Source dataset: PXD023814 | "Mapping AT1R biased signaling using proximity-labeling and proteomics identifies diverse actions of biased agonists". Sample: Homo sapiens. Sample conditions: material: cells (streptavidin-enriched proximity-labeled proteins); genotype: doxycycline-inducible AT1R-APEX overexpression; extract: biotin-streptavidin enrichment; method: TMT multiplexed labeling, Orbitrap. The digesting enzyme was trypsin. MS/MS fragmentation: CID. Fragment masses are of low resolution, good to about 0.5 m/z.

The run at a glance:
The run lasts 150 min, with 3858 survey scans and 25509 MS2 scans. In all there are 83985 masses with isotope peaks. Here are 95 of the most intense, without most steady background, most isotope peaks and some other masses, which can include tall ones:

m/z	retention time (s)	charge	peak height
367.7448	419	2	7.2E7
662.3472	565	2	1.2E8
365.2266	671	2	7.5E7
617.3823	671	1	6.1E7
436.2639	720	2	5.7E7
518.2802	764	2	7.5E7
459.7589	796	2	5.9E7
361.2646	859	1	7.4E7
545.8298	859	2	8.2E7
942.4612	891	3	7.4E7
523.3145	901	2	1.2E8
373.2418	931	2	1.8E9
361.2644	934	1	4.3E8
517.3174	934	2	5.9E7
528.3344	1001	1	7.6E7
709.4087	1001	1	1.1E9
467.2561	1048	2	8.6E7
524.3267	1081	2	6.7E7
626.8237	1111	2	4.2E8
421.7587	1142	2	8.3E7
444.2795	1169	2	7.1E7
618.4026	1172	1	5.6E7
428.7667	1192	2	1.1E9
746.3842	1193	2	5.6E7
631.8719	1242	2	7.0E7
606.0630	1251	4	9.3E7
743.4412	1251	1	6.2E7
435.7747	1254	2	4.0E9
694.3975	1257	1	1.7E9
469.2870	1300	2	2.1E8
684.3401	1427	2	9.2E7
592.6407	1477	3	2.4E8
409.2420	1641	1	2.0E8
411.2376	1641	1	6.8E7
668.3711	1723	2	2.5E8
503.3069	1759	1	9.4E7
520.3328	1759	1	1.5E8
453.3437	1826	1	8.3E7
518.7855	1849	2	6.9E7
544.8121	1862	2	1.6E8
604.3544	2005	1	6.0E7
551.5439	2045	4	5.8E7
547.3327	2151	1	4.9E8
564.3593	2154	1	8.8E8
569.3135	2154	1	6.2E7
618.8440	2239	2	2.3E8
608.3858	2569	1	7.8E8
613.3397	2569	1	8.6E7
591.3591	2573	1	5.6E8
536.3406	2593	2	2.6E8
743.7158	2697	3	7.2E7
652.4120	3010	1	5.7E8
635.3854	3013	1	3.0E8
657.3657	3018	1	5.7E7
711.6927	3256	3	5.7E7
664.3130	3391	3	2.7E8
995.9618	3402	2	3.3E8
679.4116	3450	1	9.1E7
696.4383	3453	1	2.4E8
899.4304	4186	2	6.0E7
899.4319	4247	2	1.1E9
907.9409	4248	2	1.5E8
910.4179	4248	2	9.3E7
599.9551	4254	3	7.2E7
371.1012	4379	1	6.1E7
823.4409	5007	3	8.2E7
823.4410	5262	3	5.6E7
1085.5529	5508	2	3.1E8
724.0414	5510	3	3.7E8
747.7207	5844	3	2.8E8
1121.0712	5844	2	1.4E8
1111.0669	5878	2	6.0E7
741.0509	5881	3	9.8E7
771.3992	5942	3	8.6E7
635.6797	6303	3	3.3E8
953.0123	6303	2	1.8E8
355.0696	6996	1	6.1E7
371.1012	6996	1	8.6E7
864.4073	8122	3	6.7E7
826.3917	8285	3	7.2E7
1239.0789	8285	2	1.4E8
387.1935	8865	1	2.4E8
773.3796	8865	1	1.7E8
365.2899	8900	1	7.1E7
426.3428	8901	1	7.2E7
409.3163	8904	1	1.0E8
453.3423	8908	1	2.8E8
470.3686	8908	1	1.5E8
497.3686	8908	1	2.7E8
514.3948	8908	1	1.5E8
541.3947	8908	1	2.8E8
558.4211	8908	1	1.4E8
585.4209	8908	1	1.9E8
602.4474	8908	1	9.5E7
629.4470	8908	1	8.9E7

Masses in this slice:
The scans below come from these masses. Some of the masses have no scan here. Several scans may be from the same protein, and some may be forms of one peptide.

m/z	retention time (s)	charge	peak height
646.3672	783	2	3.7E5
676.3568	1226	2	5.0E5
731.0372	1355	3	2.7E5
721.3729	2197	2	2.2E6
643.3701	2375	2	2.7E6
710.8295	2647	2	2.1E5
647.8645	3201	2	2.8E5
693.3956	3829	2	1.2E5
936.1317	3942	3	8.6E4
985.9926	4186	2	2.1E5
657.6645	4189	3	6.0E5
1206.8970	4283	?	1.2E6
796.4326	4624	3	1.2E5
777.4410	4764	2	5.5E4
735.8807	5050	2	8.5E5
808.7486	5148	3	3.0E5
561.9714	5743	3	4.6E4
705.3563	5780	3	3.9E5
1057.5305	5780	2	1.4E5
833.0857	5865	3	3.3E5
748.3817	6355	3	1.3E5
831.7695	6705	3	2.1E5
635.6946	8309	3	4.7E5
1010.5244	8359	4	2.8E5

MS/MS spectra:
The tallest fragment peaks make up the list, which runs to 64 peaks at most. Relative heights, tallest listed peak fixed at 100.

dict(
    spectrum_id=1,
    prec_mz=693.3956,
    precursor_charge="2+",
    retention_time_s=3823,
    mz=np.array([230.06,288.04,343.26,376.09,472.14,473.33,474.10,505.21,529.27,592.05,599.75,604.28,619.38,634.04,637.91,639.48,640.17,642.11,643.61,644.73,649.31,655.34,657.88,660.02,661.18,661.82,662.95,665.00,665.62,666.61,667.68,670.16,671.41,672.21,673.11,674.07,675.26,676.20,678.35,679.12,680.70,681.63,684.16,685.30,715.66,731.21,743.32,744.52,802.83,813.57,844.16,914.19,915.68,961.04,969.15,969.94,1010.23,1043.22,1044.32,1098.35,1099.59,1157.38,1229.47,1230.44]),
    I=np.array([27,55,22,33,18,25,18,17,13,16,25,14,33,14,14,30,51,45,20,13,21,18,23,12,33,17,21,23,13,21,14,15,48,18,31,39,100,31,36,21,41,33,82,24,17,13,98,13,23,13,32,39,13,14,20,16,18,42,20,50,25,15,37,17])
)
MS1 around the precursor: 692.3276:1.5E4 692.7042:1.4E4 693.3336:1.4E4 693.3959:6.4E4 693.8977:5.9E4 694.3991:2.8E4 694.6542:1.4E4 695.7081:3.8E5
Candidate: (tmt)-IEGLTPEEIR
How sure: confident, 99%
Marked peaks: y2 288.04, b1 343.26, b2 472.14, b3 529.27, b4 642.11, precursor-H2O++ 684.16, b5 743.32, b5 iso1 744.52, y8 914.19, b7 969.15, y9 1043.22, y9 iso1 1044.32, b8 1098.35

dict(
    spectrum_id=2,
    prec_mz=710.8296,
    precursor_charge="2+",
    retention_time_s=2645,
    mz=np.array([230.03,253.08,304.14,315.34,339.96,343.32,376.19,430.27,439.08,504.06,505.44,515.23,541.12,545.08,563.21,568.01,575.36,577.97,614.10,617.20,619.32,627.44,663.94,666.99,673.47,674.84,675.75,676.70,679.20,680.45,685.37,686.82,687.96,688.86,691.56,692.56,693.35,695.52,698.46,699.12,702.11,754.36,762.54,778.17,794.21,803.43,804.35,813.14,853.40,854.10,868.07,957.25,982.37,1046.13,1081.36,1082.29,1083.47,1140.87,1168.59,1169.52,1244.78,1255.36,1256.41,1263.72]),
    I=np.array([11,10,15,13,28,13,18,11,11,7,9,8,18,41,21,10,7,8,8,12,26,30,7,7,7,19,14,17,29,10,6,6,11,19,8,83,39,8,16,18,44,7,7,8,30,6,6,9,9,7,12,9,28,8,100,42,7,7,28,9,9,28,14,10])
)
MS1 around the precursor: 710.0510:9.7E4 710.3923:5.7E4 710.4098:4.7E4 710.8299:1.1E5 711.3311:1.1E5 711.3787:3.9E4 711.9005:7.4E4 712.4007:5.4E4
Candidate: (tmt)-SFYPEEVSSM(ox)
How sure: confident, 99%
Marked peaks: y2 253.08, y3 339.96, y4 439.08, y5 568.01, b3 627.44, y6-H2O 679.20, precursor-H2O++ 702.11, y7 794.21, b5 853.40, y8 957.25, b6 982.37, b7 1081.36, b7 iso1 1082.29, b8 1168.59, b8 iso1 1169.52, b9 1255.36, b9 iso1 1256.41

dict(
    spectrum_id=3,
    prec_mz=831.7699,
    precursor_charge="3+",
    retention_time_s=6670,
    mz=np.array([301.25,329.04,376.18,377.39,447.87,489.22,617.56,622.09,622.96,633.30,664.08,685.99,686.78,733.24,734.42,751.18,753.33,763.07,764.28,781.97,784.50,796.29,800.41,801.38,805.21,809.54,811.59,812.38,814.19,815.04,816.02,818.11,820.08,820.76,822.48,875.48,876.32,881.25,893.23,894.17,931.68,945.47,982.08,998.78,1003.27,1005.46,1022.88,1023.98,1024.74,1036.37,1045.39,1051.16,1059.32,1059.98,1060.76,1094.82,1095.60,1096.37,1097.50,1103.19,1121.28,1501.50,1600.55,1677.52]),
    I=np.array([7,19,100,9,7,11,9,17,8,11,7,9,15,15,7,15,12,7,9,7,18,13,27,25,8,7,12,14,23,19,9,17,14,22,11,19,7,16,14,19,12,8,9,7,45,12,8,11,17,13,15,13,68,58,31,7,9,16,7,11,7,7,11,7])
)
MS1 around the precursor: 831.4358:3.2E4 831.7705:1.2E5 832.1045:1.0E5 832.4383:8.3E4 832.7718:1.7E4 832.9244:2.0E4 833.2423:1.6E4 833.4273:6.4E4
Candidate: (tmt)-VPVEQVTNFEEVC(cam)DEIK(tmt)
How sure: confident, 99%
Marked peaks: a1 301.25, b1 329.04, y1 376.18, y2 489.22, b9++ 622.09, b10++ 686.78, y4 733.24, y4 iso1 734.42, b11++ 751.18, b5-H2O 764.28, b6 or b13++ 881.25, y5 893.23, b15++ 1003.27, b16++ 1059.32, b8 1096.37, b8 iso1 1097.50, y7 1121.28, b11 1501.50, b12 1600.55

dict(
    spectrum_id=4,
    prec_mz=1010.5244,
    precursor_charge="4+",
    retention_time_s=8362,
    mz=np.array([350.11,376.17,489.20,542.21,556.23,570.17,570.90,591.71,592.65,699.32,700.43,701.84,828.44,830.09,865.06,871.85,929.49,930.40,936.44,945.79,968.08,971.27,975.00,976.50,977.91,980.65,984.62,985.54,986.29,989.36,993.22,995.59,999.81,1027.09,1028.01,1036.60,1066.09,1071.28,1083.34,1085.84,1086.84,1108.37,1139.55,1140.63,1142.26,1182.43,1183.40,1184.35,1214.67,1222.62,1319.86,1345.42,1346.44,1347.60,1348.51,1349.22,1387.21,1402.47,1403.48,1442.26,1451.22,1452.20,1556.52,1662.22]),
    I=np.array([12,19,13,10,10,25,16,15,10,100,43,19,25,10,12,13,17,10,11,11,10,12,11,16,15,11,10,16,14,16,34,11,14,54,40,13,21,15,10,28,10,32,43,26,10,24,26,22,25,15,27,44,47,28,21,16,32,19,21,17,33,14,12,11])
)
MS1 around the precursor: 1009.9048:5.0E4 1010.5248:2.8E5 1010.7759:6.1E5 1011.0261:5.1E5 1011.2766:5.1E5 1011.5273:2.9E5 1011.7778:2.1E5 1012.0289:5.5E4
Candidate: (tmt)-YYPTAEEVYGPEVETIVQEEDTQPLTEPIIK(tmt)
How sure: fairly confident, 90%
Marked peaks: y4++ 350.11, y1 376.17, y2 489.20, b2 556.23, y8++ 570.17, y4 699.32, y4 iso1 700.43, b10++ 701.84, y5 828.44, y6 929.49, y6 iso1 930.40, b16-H2O++ 1027.09, b7 1083.34, y8 1139.55, y8 iso1 1140.63, b8 1182.43, b9 1345.42, b10 1402.47

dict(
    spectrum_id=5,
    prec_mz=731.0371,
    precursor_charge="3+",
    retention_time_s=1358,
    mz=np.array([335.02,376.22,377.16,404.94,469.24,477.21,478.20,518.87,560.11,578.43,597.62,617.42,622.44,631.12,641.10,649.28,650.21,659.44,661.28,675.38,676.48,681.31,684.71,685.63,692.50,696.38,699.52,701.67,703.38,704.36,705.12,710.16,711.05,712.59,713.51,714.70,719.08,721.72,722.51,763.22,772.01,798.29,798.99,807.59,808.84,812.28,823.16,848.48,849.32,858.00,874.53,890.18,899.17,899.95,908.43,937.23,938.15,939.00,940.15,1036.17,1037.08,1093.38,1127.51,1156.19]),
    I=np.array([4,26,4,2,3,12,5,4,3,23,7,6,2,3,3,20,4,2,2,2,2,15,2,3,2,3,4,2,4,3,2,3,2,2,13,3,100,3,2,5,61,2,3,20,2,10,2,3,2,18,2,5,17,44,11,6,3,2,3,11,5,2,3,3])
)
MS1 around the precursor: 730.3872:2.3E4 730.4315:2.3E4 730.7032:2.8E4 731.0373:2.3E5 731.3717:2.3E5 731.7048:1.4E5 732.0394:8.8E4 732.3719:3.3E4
Candidate: (tmt)-DSM(ox)SAAEVGTGQYATTK(tmt)
How sure: confident, 99%
Marked peaks: y1 376.22, y1 iso1 377.16, y2 477.21, y2 iso1 478.20, b8++ 518.87, y9++ or y3 578.43, b10++ 597.62, y4 649.28, y4 iso1 650.21, b12-H2O++ 681.31, y11++ 692.50, b5-H2O or y12-H2O++ 719.08, b13++ 772.01, b14++ 807.59, y5 812.28, b15++ 858.00, b16-H2O++ 899.17, b16++ 908.43, b7 937.23, b7 iso1 938.15, b8 1036.17, b8 iso1 1037.08, b9 1093.38

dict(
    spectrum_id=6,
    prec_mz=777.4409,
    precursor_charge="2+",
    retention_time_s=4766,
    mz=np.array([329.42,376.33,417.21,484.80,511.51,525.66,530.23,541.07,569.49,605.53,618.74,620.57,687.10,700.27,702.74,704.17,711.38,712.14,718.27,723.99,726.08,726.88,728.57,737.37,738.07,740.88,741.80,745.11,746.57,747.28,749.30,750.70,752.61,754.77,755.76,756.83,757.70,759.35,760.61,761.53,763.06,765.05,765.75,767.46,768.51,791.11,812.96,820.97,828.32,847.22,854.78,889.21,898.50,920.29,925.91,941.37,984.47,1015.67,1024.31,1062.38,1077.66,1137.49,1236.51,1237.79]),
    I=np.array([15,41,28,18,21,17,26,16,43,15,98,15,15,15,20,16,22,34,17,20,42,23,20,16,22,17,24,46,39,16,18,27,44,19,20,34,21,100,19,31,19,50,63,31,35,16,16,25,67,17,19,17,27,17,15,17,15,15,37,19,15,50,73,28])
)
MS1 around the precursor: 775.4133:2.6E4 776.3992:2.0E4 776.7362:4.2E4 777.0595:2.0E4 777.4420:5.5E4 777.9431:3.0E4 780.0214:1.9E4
Candidate: (tmt)-DIIEQPVLVQGN
How sure: confident, 99%
Marked peaks: y4 417.21, y5 530.23, b4 700.27, y7 726.08, y7 iso1 726.88, precursor-H2O++ 768.51, b5 828.32, b7 1024.31, b8 1137.49, b9 1236.51

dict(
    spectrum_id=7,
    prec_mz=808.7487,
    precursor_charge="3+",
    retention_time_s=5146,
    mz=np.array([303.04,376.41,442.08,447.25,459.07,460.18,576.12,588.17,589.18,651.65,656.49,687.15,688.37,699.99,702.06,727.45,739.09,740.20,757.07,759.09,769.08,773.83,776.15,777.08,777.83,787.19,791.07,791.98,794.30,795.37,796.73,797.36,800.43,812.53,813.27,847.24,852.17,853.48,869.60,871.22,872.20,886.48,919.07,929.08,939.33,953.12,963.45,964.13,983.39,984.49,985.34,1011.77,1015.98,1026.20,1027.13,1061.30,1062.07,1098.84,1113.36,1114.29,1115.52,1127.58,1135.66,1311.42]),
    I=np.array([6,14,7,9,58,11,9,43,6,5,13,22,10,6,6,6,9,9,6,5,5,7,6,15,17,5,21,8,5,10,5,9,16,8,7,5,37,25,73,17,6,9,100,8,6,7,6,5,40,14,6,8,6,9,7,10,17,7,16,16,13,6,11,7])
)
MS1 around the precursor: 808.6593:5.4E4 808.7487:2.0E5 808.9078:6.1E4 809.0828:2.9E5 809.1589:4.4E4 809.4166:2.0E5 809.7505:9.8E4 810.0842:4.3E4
Candidate: (tmt)-SC(cam)VYISSSPDEVALVEGVQR
How sure: confident, 99%
Marked peaks: y2 303.04, y4-NH3 442.08, y4 459.07, y4 iso1 460.18, b3 576.12, y5 588.17, y5 iso1 589.18, y12++ 656.49, y6 687.15, y13++ 699.99, b4 739.09, b12++ 777.08, y7 800.43, b5 852.17, b14++ 869.60, y8 871.22, y8 iso1 872.20, b15++ 919.07, b6 939.33, b16++ 983.39, b17++ 1011.77, b7 1026.20, b7 iso1 1027.13, b18++ 1061.30, b8 1113.36, y12 1311.42

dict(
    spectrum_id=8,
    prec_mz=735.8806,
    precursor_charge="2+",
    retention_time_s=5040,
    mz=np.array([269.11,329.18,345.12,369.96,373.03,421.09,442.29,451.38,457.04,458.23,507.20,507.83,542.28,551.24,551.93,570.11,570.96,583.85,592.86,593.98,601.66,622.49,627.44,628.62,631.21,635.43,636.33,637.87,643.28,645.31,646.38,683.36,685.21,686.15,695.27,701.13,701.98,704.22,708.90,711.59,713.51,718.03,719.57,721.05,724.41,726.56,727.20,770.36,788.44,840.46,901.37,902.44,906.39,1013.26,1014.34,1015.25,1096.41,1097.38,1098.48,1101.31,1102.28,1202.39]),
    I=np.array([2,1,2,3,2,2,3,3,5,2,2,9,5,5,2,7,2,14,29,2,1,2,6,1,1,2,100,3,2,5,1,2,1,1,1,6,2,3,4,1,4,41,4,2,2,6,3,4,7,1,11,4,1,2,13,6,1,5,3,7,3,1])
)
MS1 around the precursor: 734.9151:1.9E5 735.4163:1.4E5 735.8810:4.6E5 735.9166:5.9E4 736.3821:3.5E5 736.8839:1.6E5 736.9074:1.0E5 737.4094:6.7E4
Candidate: (tmt)-DQDLSILSTSY
How sure: confident, 99%
Marked peaks: y2 269.11, b1 345.12, y3 369.96, y4 457.04, y4 iso1 458.23, b4 701.13, b4 iso1 701.98, b5 788.44, b6 901.37, b6 iso1 902.44, b7 1014.34, b7 iso1 1015.25, b8 1101.31, b8 iso1 1102.28

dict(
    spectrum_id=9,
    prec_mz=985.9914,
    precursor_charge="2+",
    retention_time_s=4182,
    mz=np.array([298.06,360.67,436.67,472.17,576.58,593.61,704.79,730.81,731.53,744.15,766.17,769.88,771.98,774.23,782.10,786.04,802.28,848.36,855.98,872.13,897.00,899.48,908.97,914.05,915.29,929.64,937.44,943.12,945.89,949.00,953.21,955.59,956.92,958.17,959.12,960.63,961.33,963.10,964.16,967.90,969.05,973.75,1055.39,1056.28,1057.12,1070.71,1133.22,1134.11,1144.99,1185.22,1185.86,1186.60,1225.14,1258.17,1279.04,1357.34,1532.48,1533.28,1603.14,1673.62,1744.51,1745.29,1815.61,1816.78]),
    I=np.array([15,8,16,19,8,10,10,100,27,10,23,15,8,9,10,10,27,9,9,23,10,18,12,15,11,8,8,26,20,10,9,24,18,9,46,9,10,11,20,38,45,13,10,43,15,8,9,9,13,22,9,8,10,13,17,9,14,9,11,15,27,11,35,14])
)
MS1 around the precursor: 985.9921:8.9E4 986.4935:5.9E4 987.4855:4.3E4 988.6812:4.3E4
Candidate: (tmt)-EEQQQALEQFAAAAAH
How sure: confident, 99%
Marked peaks: y3 298.06, b4 744.15, y8 786.04, b5 872.13, b6 943.12, b7 1056.28, b7 iso1 1057.12, b8 1185.22, b13 1673.62, b14 1744.51, b15 1815.61, b15 iso1 1816.78

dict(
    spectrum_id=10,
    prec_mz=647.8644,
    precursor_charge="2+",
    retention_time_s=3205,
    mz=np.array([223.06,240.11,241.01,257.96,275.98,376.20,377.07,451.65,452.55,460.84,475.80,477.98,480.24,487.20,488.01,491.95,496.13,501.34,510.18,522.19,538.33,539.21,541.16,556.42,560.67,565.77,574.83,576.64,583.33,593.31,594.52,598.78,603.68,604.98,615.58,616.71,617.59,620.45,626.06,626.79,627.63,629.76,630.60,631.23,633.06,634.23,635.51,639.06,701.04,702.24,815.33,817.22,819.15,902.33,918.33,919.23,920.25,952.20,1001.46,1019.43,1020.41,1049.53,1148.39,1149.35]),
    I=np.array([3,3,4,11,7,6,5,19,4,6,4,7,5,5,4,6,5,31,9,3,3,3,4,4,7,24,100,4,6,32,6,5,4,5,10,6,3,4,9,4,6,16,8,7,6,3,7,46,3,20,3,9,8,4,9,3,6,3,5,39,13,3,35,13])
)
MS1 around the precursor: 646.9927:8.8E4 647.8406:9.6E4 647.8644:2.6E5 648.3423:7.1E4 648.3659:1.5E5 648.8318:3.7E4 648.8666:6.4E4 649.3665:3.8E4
Candidate: (tmt)-IHLPETVEQ
How sure: confident, 99%
Marked peaks: y2-H2O 257.96, y2 275.98, b6-H2O++ 451.65, b2 480.24, b7-H2O++ 501.34, b7++ 510.18, b8-H2O++ 565.77, b8++ 574.83, b3 593.31, precursor-H2O++ 639.06, y6 702.24, y7 815.33, b6-H2O 902.33, b7-H2O 1001.46, b7 1019.43, b7 iso1 1020.41, b8 1148.39, b8 iso1 1149.35

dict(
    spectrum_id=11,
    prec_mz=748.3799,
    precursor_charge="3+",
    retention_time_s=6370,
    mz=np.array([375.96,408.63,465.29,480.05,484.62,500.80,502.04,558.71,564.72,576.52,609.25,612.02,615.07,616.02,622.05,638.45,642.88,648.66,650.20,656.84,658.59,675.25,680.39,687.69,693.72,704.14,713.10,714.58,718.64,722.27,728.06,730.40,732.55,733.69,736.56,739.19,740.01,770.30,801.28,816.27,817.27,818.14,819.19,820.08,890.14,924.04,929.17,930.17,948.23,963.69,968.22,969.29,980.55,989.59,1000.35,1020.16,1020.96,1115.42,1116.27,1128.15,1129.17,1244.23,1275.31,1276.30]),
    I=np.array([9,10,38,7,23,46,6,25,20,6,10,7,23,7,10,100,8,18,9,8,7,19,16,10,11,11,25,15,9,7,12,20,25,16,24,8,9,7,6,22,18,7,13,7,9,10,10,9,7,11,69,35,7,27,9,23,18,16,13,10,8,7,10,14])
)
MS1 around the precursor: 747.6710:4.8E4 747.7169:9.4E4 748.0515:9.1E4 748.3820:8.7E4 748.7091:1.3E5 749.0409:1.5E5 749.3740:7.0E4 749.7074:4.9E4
Candidate: (tmt)-EQEEAIAQFPYVEFTGR
How sure: confident, 99%
Marked peaks: b6++ 465.29, y4 480.05, y8++ 484.62, b7++ 500.80, y9++ 558.71, b8++ 564.72, y5 609.25, b9++ 638.45, y12++ 714.58, b5 816.27, y8 968.22, y8 iso1 969.29, b7 1000.35, y9 1115.42, y9 iso1 1116.27

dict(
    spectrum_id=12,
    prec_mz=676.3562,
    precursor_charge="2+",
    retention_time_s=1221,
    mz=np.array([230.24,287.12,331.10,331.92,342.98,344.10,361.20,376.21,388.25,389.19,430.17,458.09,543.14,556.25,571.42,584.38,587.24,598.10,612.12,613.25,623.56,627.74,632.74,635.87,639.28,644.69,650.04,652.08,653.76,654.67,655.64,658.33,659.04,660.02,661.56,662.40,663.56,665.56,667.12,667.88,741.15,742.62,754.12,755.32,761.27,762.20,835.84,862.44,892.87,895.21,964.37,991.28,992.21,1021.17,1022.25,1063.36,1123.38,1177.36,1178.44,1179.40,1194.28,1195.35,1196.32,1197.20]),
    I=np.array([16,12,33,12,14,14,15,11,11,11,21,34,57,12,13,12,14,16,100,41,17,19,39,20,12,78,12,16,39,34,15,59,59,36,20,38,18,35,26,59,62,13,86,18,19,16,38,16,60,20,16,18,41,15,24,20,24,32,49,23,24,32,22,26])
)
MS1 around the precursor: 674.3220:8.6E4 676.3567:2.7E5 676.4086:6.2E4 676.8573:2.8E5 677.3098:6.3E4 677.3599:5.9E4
Candidate: (tmt)-TGPLYTEADR
How sure: confident, 99%
Marked peaks: b1 331.10, y3-H2O 342.98, y3 361.20, b2 388.25, b4 598.10, precursor-H2O++ 667.12, y6 754.12, y6 iso1 755.32, b5 761.27, b6 862.44, y8 964.37, b7 991.28, y9 1021.17, b9 1177.36

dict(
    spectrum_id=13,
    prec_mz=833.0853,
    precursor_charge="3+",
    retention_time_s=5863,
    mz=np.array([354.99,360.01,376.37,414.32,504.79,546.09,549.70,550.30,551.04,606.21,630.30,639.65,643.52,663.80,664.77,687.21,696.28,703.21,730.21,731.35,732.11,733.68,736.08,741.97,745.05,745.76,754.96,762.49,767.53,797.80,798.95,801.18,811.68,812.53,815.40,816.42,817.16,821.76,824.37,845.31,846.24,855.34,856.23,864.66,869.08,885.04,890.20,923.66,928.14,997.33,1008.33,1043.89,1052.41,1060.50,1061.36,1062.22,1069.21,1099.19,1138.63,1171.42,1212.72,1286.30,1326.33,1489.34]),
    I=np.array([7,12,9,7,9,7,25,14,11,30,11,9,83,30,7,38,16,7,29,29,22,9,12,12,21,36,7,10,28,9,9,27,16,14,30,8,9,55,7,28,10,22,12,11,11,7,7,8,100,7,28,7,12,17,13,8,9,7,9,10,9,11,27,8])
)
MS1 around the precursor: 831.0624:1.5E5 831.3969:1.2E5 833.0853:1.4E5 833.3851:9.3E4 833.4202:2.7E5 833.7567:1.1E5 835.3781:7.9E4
Candidate: (tmt)-AIAQELNELDYYDSPSVNAR
How sure: confident, 99%
Marked peaks: y3 360.01, y9++ 504.79, y5 546.09, b8++ 549.70, b9++ 606.21, y11++ 643.52, b10++ 663.80, y7 730.21, b11++ 745.76, y14++ 821.76, y8 845.31, y8 iso1 846.24, b6 855.34, b6 iso1 856.23, b14++ 928.14, y9 1008.33, b17-H2O++ 1060.50, y19++ 1099.19, y10 1171.42, y11 1286.30

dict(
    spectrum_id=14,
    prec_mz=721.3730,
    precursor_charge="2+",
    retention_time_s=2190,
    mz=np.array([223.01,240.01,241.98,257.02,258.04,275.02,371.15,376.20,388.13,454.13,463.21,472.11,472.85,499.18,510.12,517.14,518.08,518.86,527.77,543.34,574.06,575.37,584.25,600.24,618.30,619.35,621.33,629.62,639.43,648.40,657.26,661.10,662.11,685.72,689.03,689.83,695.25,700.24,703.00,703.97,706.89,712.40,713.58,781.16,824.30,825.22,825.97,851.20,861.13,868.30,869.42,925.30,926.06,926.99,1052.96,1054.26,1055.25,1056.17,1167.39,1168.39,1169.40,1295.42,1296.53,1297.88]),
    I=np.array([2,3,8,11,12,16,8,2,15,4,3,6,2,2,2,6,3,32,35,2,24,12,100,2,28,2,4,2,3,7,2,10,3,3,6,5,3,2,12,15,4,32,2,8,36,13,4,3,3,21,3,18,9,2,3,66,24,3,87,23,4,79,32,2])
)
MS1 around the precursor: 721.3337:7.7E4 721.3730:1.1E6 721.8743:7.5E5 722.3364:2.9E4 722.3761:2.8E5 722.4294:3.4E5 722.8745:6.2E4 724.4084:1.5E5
Candidate: (tmt)-SGSISYTELQQ
How sure: confident, 99%
Marked peaks: y2-H2O 257.02, y2-NH3 258.04, y2 275.02, y3-NH3 371.15, y3 388.13, y4-H2O 499.18, y4 517.14, b4 574.06, y5-H2O 600.24, y5 618.30, y5 iso1 619.35, b5 661.10, b5 iso1 662.11, precursor-H2O++ 712.40, y6 781.16, b6 824.30, b6 iso1 825.22, y7-NH3 851.20, y7 868.30, y7 iso1 869.42, b7 925.30, b8 1054.26, b8 iso1 1055.25, b9 1167.39, b9 iso1 1168.39, b10 1295.42, b10 iso1 1296.53

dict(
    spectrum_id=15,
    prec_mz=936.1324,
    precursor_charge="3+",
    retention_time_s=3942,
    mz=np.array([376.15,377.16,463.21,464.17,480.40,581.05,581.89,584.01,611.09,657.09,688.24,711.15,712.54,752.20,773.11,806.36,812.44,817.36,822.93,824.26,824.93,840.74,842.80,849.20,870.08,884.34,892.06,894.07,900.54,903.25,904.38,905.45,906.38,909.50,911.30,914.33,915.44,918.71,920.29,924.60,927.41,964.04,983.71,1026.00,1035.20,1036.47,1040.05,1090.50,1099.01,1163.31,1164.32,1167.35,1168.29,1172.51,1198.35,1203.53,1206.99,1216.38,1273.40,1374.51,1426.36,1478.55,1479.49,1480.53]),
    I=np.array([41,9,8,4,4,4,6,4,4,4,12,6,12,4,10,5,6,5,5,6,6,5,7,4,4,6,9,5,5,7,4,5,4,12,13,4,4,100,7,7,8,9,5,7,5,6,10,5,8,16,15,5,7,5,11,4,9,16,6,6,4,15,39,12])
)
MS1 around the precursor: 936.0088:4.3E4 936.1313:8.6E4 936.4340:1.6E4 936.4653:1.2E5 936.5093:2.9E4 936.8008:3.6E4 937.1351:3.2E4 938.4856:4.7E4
Candidate: (tmt)-EEEEAFASSQSSQGAQSLTFSK(tmt)
How sure: confident, 99%
Marked peaks: y1 376.15, y1 iso1 377.16, y2 463.21, b11++ 712.54, y5-H2O 806.36, b5 817.36, y5 824.26, y14++ 842.80, b15++ 884.34, y6 911.30, b19++ 1099.01, b20-H2O++ 1163.31, b20++ 1172.51, b21-H2O++ 1206.99, b21++ 1216.38

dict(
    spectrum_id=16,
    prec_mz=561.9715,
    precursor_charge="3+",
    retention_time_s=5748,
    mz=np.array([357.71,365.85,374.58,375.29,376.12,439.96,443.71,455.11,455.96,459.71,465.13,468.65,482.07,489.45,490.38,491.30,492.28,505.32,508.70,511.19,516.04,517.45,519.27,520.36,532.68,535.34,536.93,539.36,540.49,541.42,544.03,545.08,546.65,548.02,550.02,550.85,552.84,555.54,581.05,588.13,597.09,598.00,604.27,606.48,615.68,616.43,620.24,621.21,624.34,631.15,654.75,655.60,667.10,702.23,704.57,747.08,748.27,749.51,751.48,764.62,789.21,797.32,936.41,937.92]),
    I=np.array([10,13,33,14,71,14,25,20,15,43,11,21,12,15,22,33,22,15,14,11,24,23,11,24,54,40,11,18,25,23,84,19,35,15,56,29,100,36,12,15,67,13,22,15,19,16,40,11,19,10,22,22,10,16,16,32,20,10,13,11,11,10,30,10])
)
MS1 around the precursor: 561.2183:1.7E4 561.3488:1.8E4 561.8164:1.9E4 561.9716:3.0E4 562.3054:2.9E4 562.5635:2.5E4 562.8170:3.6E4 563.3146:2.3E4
Candidate: (tmt)-LPDFSFQEDK(tmt)
How sure: confident, 99%
Marked peaks: y4++ 374.58, y1 376.12, b6-H2O++ 459.71, b6++ 468.65, y2 491.30, b7++ 532.68, b8++ 597.09, y3 620.24, y3 iso1 621.21, b9++ 654.75, b4 702.23, b5 789.21, b6 936.41

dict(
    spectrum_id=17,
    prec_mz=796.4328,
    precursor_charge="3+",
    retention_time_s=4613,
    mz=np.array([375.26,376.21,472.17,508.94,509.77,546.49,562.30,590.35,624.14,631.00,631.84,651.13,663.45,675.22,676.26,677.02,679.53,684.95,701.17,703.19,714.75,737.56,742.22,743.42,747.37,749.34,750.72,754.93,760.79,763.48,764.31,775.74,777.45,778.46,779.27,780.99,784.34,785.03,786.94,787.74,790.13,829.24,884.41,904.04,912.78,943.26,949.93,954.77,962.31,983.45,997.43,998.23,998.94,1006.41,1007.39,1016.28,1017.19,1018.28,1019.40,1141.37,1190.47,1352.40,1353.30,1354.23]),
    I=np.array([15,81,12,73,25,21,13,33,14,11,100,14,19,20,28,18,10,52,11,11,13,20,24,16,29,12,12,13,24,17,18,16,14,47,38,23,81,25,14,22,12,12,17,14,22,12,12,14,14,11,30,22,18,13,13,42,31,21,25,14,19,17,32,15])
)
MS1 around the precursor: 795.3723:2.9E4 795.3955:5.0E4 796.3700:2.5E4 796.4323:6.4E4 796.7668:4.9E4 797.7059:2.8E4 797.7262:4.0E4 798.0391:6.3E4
Candidate: (tmt)-LASQIAAEQNLDNDEGLK(tmt)
How sure: confident, 99%
Marked peaks: y1 376.21, y2-NH3 472.17, y3 546.49, b9-H2O++ 562.30, y9++ 624.14, y4 675.22, b11++ 684.95, b5 or b12++ 742.22, y12++ 787.74, b7 884.41, b16++ 949.93, b17++ 1006.41, y7 1019.40, b9 1141.37

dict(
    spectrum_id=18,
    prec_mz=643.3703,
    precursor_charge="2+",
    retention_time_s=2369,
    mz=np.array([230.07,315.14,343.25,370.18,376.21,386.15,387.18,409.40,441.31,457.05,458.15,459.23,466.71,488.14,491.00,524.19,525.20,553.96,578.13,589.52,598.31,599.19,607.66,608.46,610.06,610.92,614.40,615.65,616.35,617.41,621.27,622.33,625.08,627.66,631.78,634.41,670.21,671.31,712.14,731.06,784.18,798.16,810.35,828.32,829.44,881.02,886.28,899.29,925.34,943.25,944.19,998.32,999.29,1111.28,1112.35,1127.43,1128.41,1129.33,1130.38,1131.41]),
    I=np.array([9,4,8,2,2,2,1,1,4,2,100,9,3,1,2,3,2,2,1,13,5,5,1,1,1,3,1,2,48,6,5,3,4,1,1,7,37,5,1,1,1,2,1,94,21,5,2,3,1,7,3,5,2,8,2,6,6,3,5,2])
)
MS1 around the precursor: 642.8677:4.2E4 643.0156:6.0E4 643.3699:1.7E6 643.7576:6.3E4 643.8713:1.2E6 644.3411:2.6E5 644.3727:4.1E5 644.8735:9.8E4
Candidate: (tmt)-IDPDQTVIR
How sure: confident, 99%
Marked peaks: a1 315.14, b1 343.25, b2 458.15, b2 iso1 459.23, y5-H2O 598.31, y5-NH3 599.19, y5 616.35, y5 iso1 617.41, precursor-H2O++ 634.41, b4 670.21, b4 iso1 671.31, y7 828.32, y7 iso1 829.44, b6 899.29, y8 943.25, y8 iso1 944.19, b7 998.32, b7 iso1 999.29, b8 1111.28, b8 iso1 1112.35

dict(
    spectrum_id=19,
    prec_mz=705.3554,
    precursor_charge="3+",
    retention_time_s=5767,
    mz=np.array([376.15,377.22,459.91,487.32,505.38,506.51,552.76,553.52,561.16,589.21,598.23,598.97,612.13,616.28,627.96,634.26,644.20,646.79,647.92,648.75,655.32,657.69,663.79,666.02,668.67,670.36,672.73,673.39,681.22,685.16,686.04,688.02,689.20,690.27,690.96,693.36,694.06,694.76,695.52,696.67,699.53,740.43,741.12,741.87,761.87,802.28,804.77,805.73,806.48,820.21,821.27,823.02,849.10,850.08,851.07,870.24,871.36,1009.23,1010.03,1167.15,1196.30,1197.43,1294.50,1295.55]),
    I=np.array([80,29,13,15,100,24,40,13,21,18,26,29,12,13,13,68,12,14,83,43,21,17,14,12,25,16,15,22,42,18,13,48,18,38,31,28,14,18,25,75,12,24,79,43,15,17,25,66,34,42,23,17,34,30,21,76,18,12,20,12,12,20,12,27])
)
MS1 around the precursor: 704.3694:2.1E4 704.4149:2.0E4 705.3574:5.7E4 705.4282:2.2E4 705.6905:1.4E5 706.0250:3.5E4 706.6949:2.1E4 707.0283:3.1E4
Candidate: (tmt)-EYVDIC(cam)WVDAEEK(tmt)
How sure: confident, 99%
Marked peaks: y1 376.15, y1 iso1 377.22, b6++ or y2 505.38, b7-H2O++ 589.21, b7++ 598.23, y3-H2O 616.28, y3 634.26, b8++ 647.92, y9++ 690.27, precursor-H2O+++ 699.53, b10++ 741.12, y5-H2O 802.28, b11++ 805.73, y5 820.21, y5 iso1 821.27, b5 849.10, b12++ 870.24, b6 1009.23, b8 1294.50

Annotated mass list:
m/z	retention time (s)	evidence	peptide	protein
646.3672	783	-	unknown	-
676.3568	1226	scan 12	(tmt)-TGPLYTEADR	PLEKHA5
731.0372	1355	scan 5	(tmt)-DSM(ox)SAAEVGTGQYATTK(tmt)	a variant or close relative of EPB41L3
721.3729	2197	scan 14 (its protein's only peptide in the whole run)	(tmt)-SGSISYTELQQ	PEF1 (rests on one peptide)
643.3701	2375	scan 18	(tmt)-IDPDQTVIR	ZFYVE16
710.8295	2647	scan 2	(tmt)-SFYPEEVSSM(ox)	HSPA8
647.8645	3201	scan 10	(tmt)-IHLPETVEQ	CASK
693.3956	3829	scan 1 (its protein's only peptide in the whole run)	(tmt)-IEGLTPEEIR	KATNA1 (rests on one peptide)
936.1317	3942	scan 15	(tmt)-EEEEAFASSQSSQGAQSLTFSK(tmt)	RABGEF1
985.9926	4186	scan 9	(tmt)-EEQQQALEQFAAAAAH	EPB41L3
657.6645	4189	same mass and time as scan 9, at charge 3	(tmt)-EEQQQALEQFAAAAAH	EPB41L3
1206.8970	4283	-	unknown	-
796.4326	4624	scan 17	(tmt)-LASQIAAEQNLDNDEGLK(tmt)	PDCD6IP
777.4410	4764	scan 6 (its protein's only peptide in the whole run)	(tmt)-DIIEQPVLVQGN	MON2 (rests on one peptide)
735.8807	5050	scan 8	(tmt)-DQDLSILSTSY	ZFYVE16
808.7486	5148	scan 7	(tmt)-SC(cam)VYISSSPDEVALVEGVQR	ATP11A
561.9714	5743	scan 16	(tmt)-LPDFSFQEDK(tmt)	ZFYVE16
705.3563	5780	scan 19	(tmt)-EYVDIC(cam)WVDAEEK(tmt)	ZFYVE16
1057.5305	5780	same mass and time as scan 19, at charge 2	(tmt)-EYVDIC(cam)WVDAEEK(tmt)	ZFYVE16
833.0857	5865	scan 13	(tmt)-AIAQELNELDYYDSPSVNAR	ACTN1
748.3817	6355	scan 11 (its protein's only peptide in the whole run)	(tmt)-EQEEAIAQFPYVEFTGR	TMEM106C (rests on one peptide)
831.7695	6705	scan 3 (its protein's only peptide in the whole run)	(tmt)-VPVEQVTNFEEVC(cam)DEIK(tmt)	POLE (rests on one peptide)
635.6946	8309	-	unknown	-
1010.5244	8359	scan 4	(tmt)-YYPTAEEVYGPEVETIVQEEDTQPLTEPIIK(tmt)	EFTUD2

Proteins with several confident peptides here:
- Scans 5 and 9: 2 peptides of Band 4.1-like protein 3 (EPB41L3, Q9Y2J2) or of its close relatives.
- Scans 8, 16, 18 and 19: 4 peptides of Zinc finger FYVE domain-containing protein 16 (ZFYVE16, Q7Z3T8). These scans cover residues 326-335, 456-464, 1380-1392 and 1438-1448 of its 1539 residues.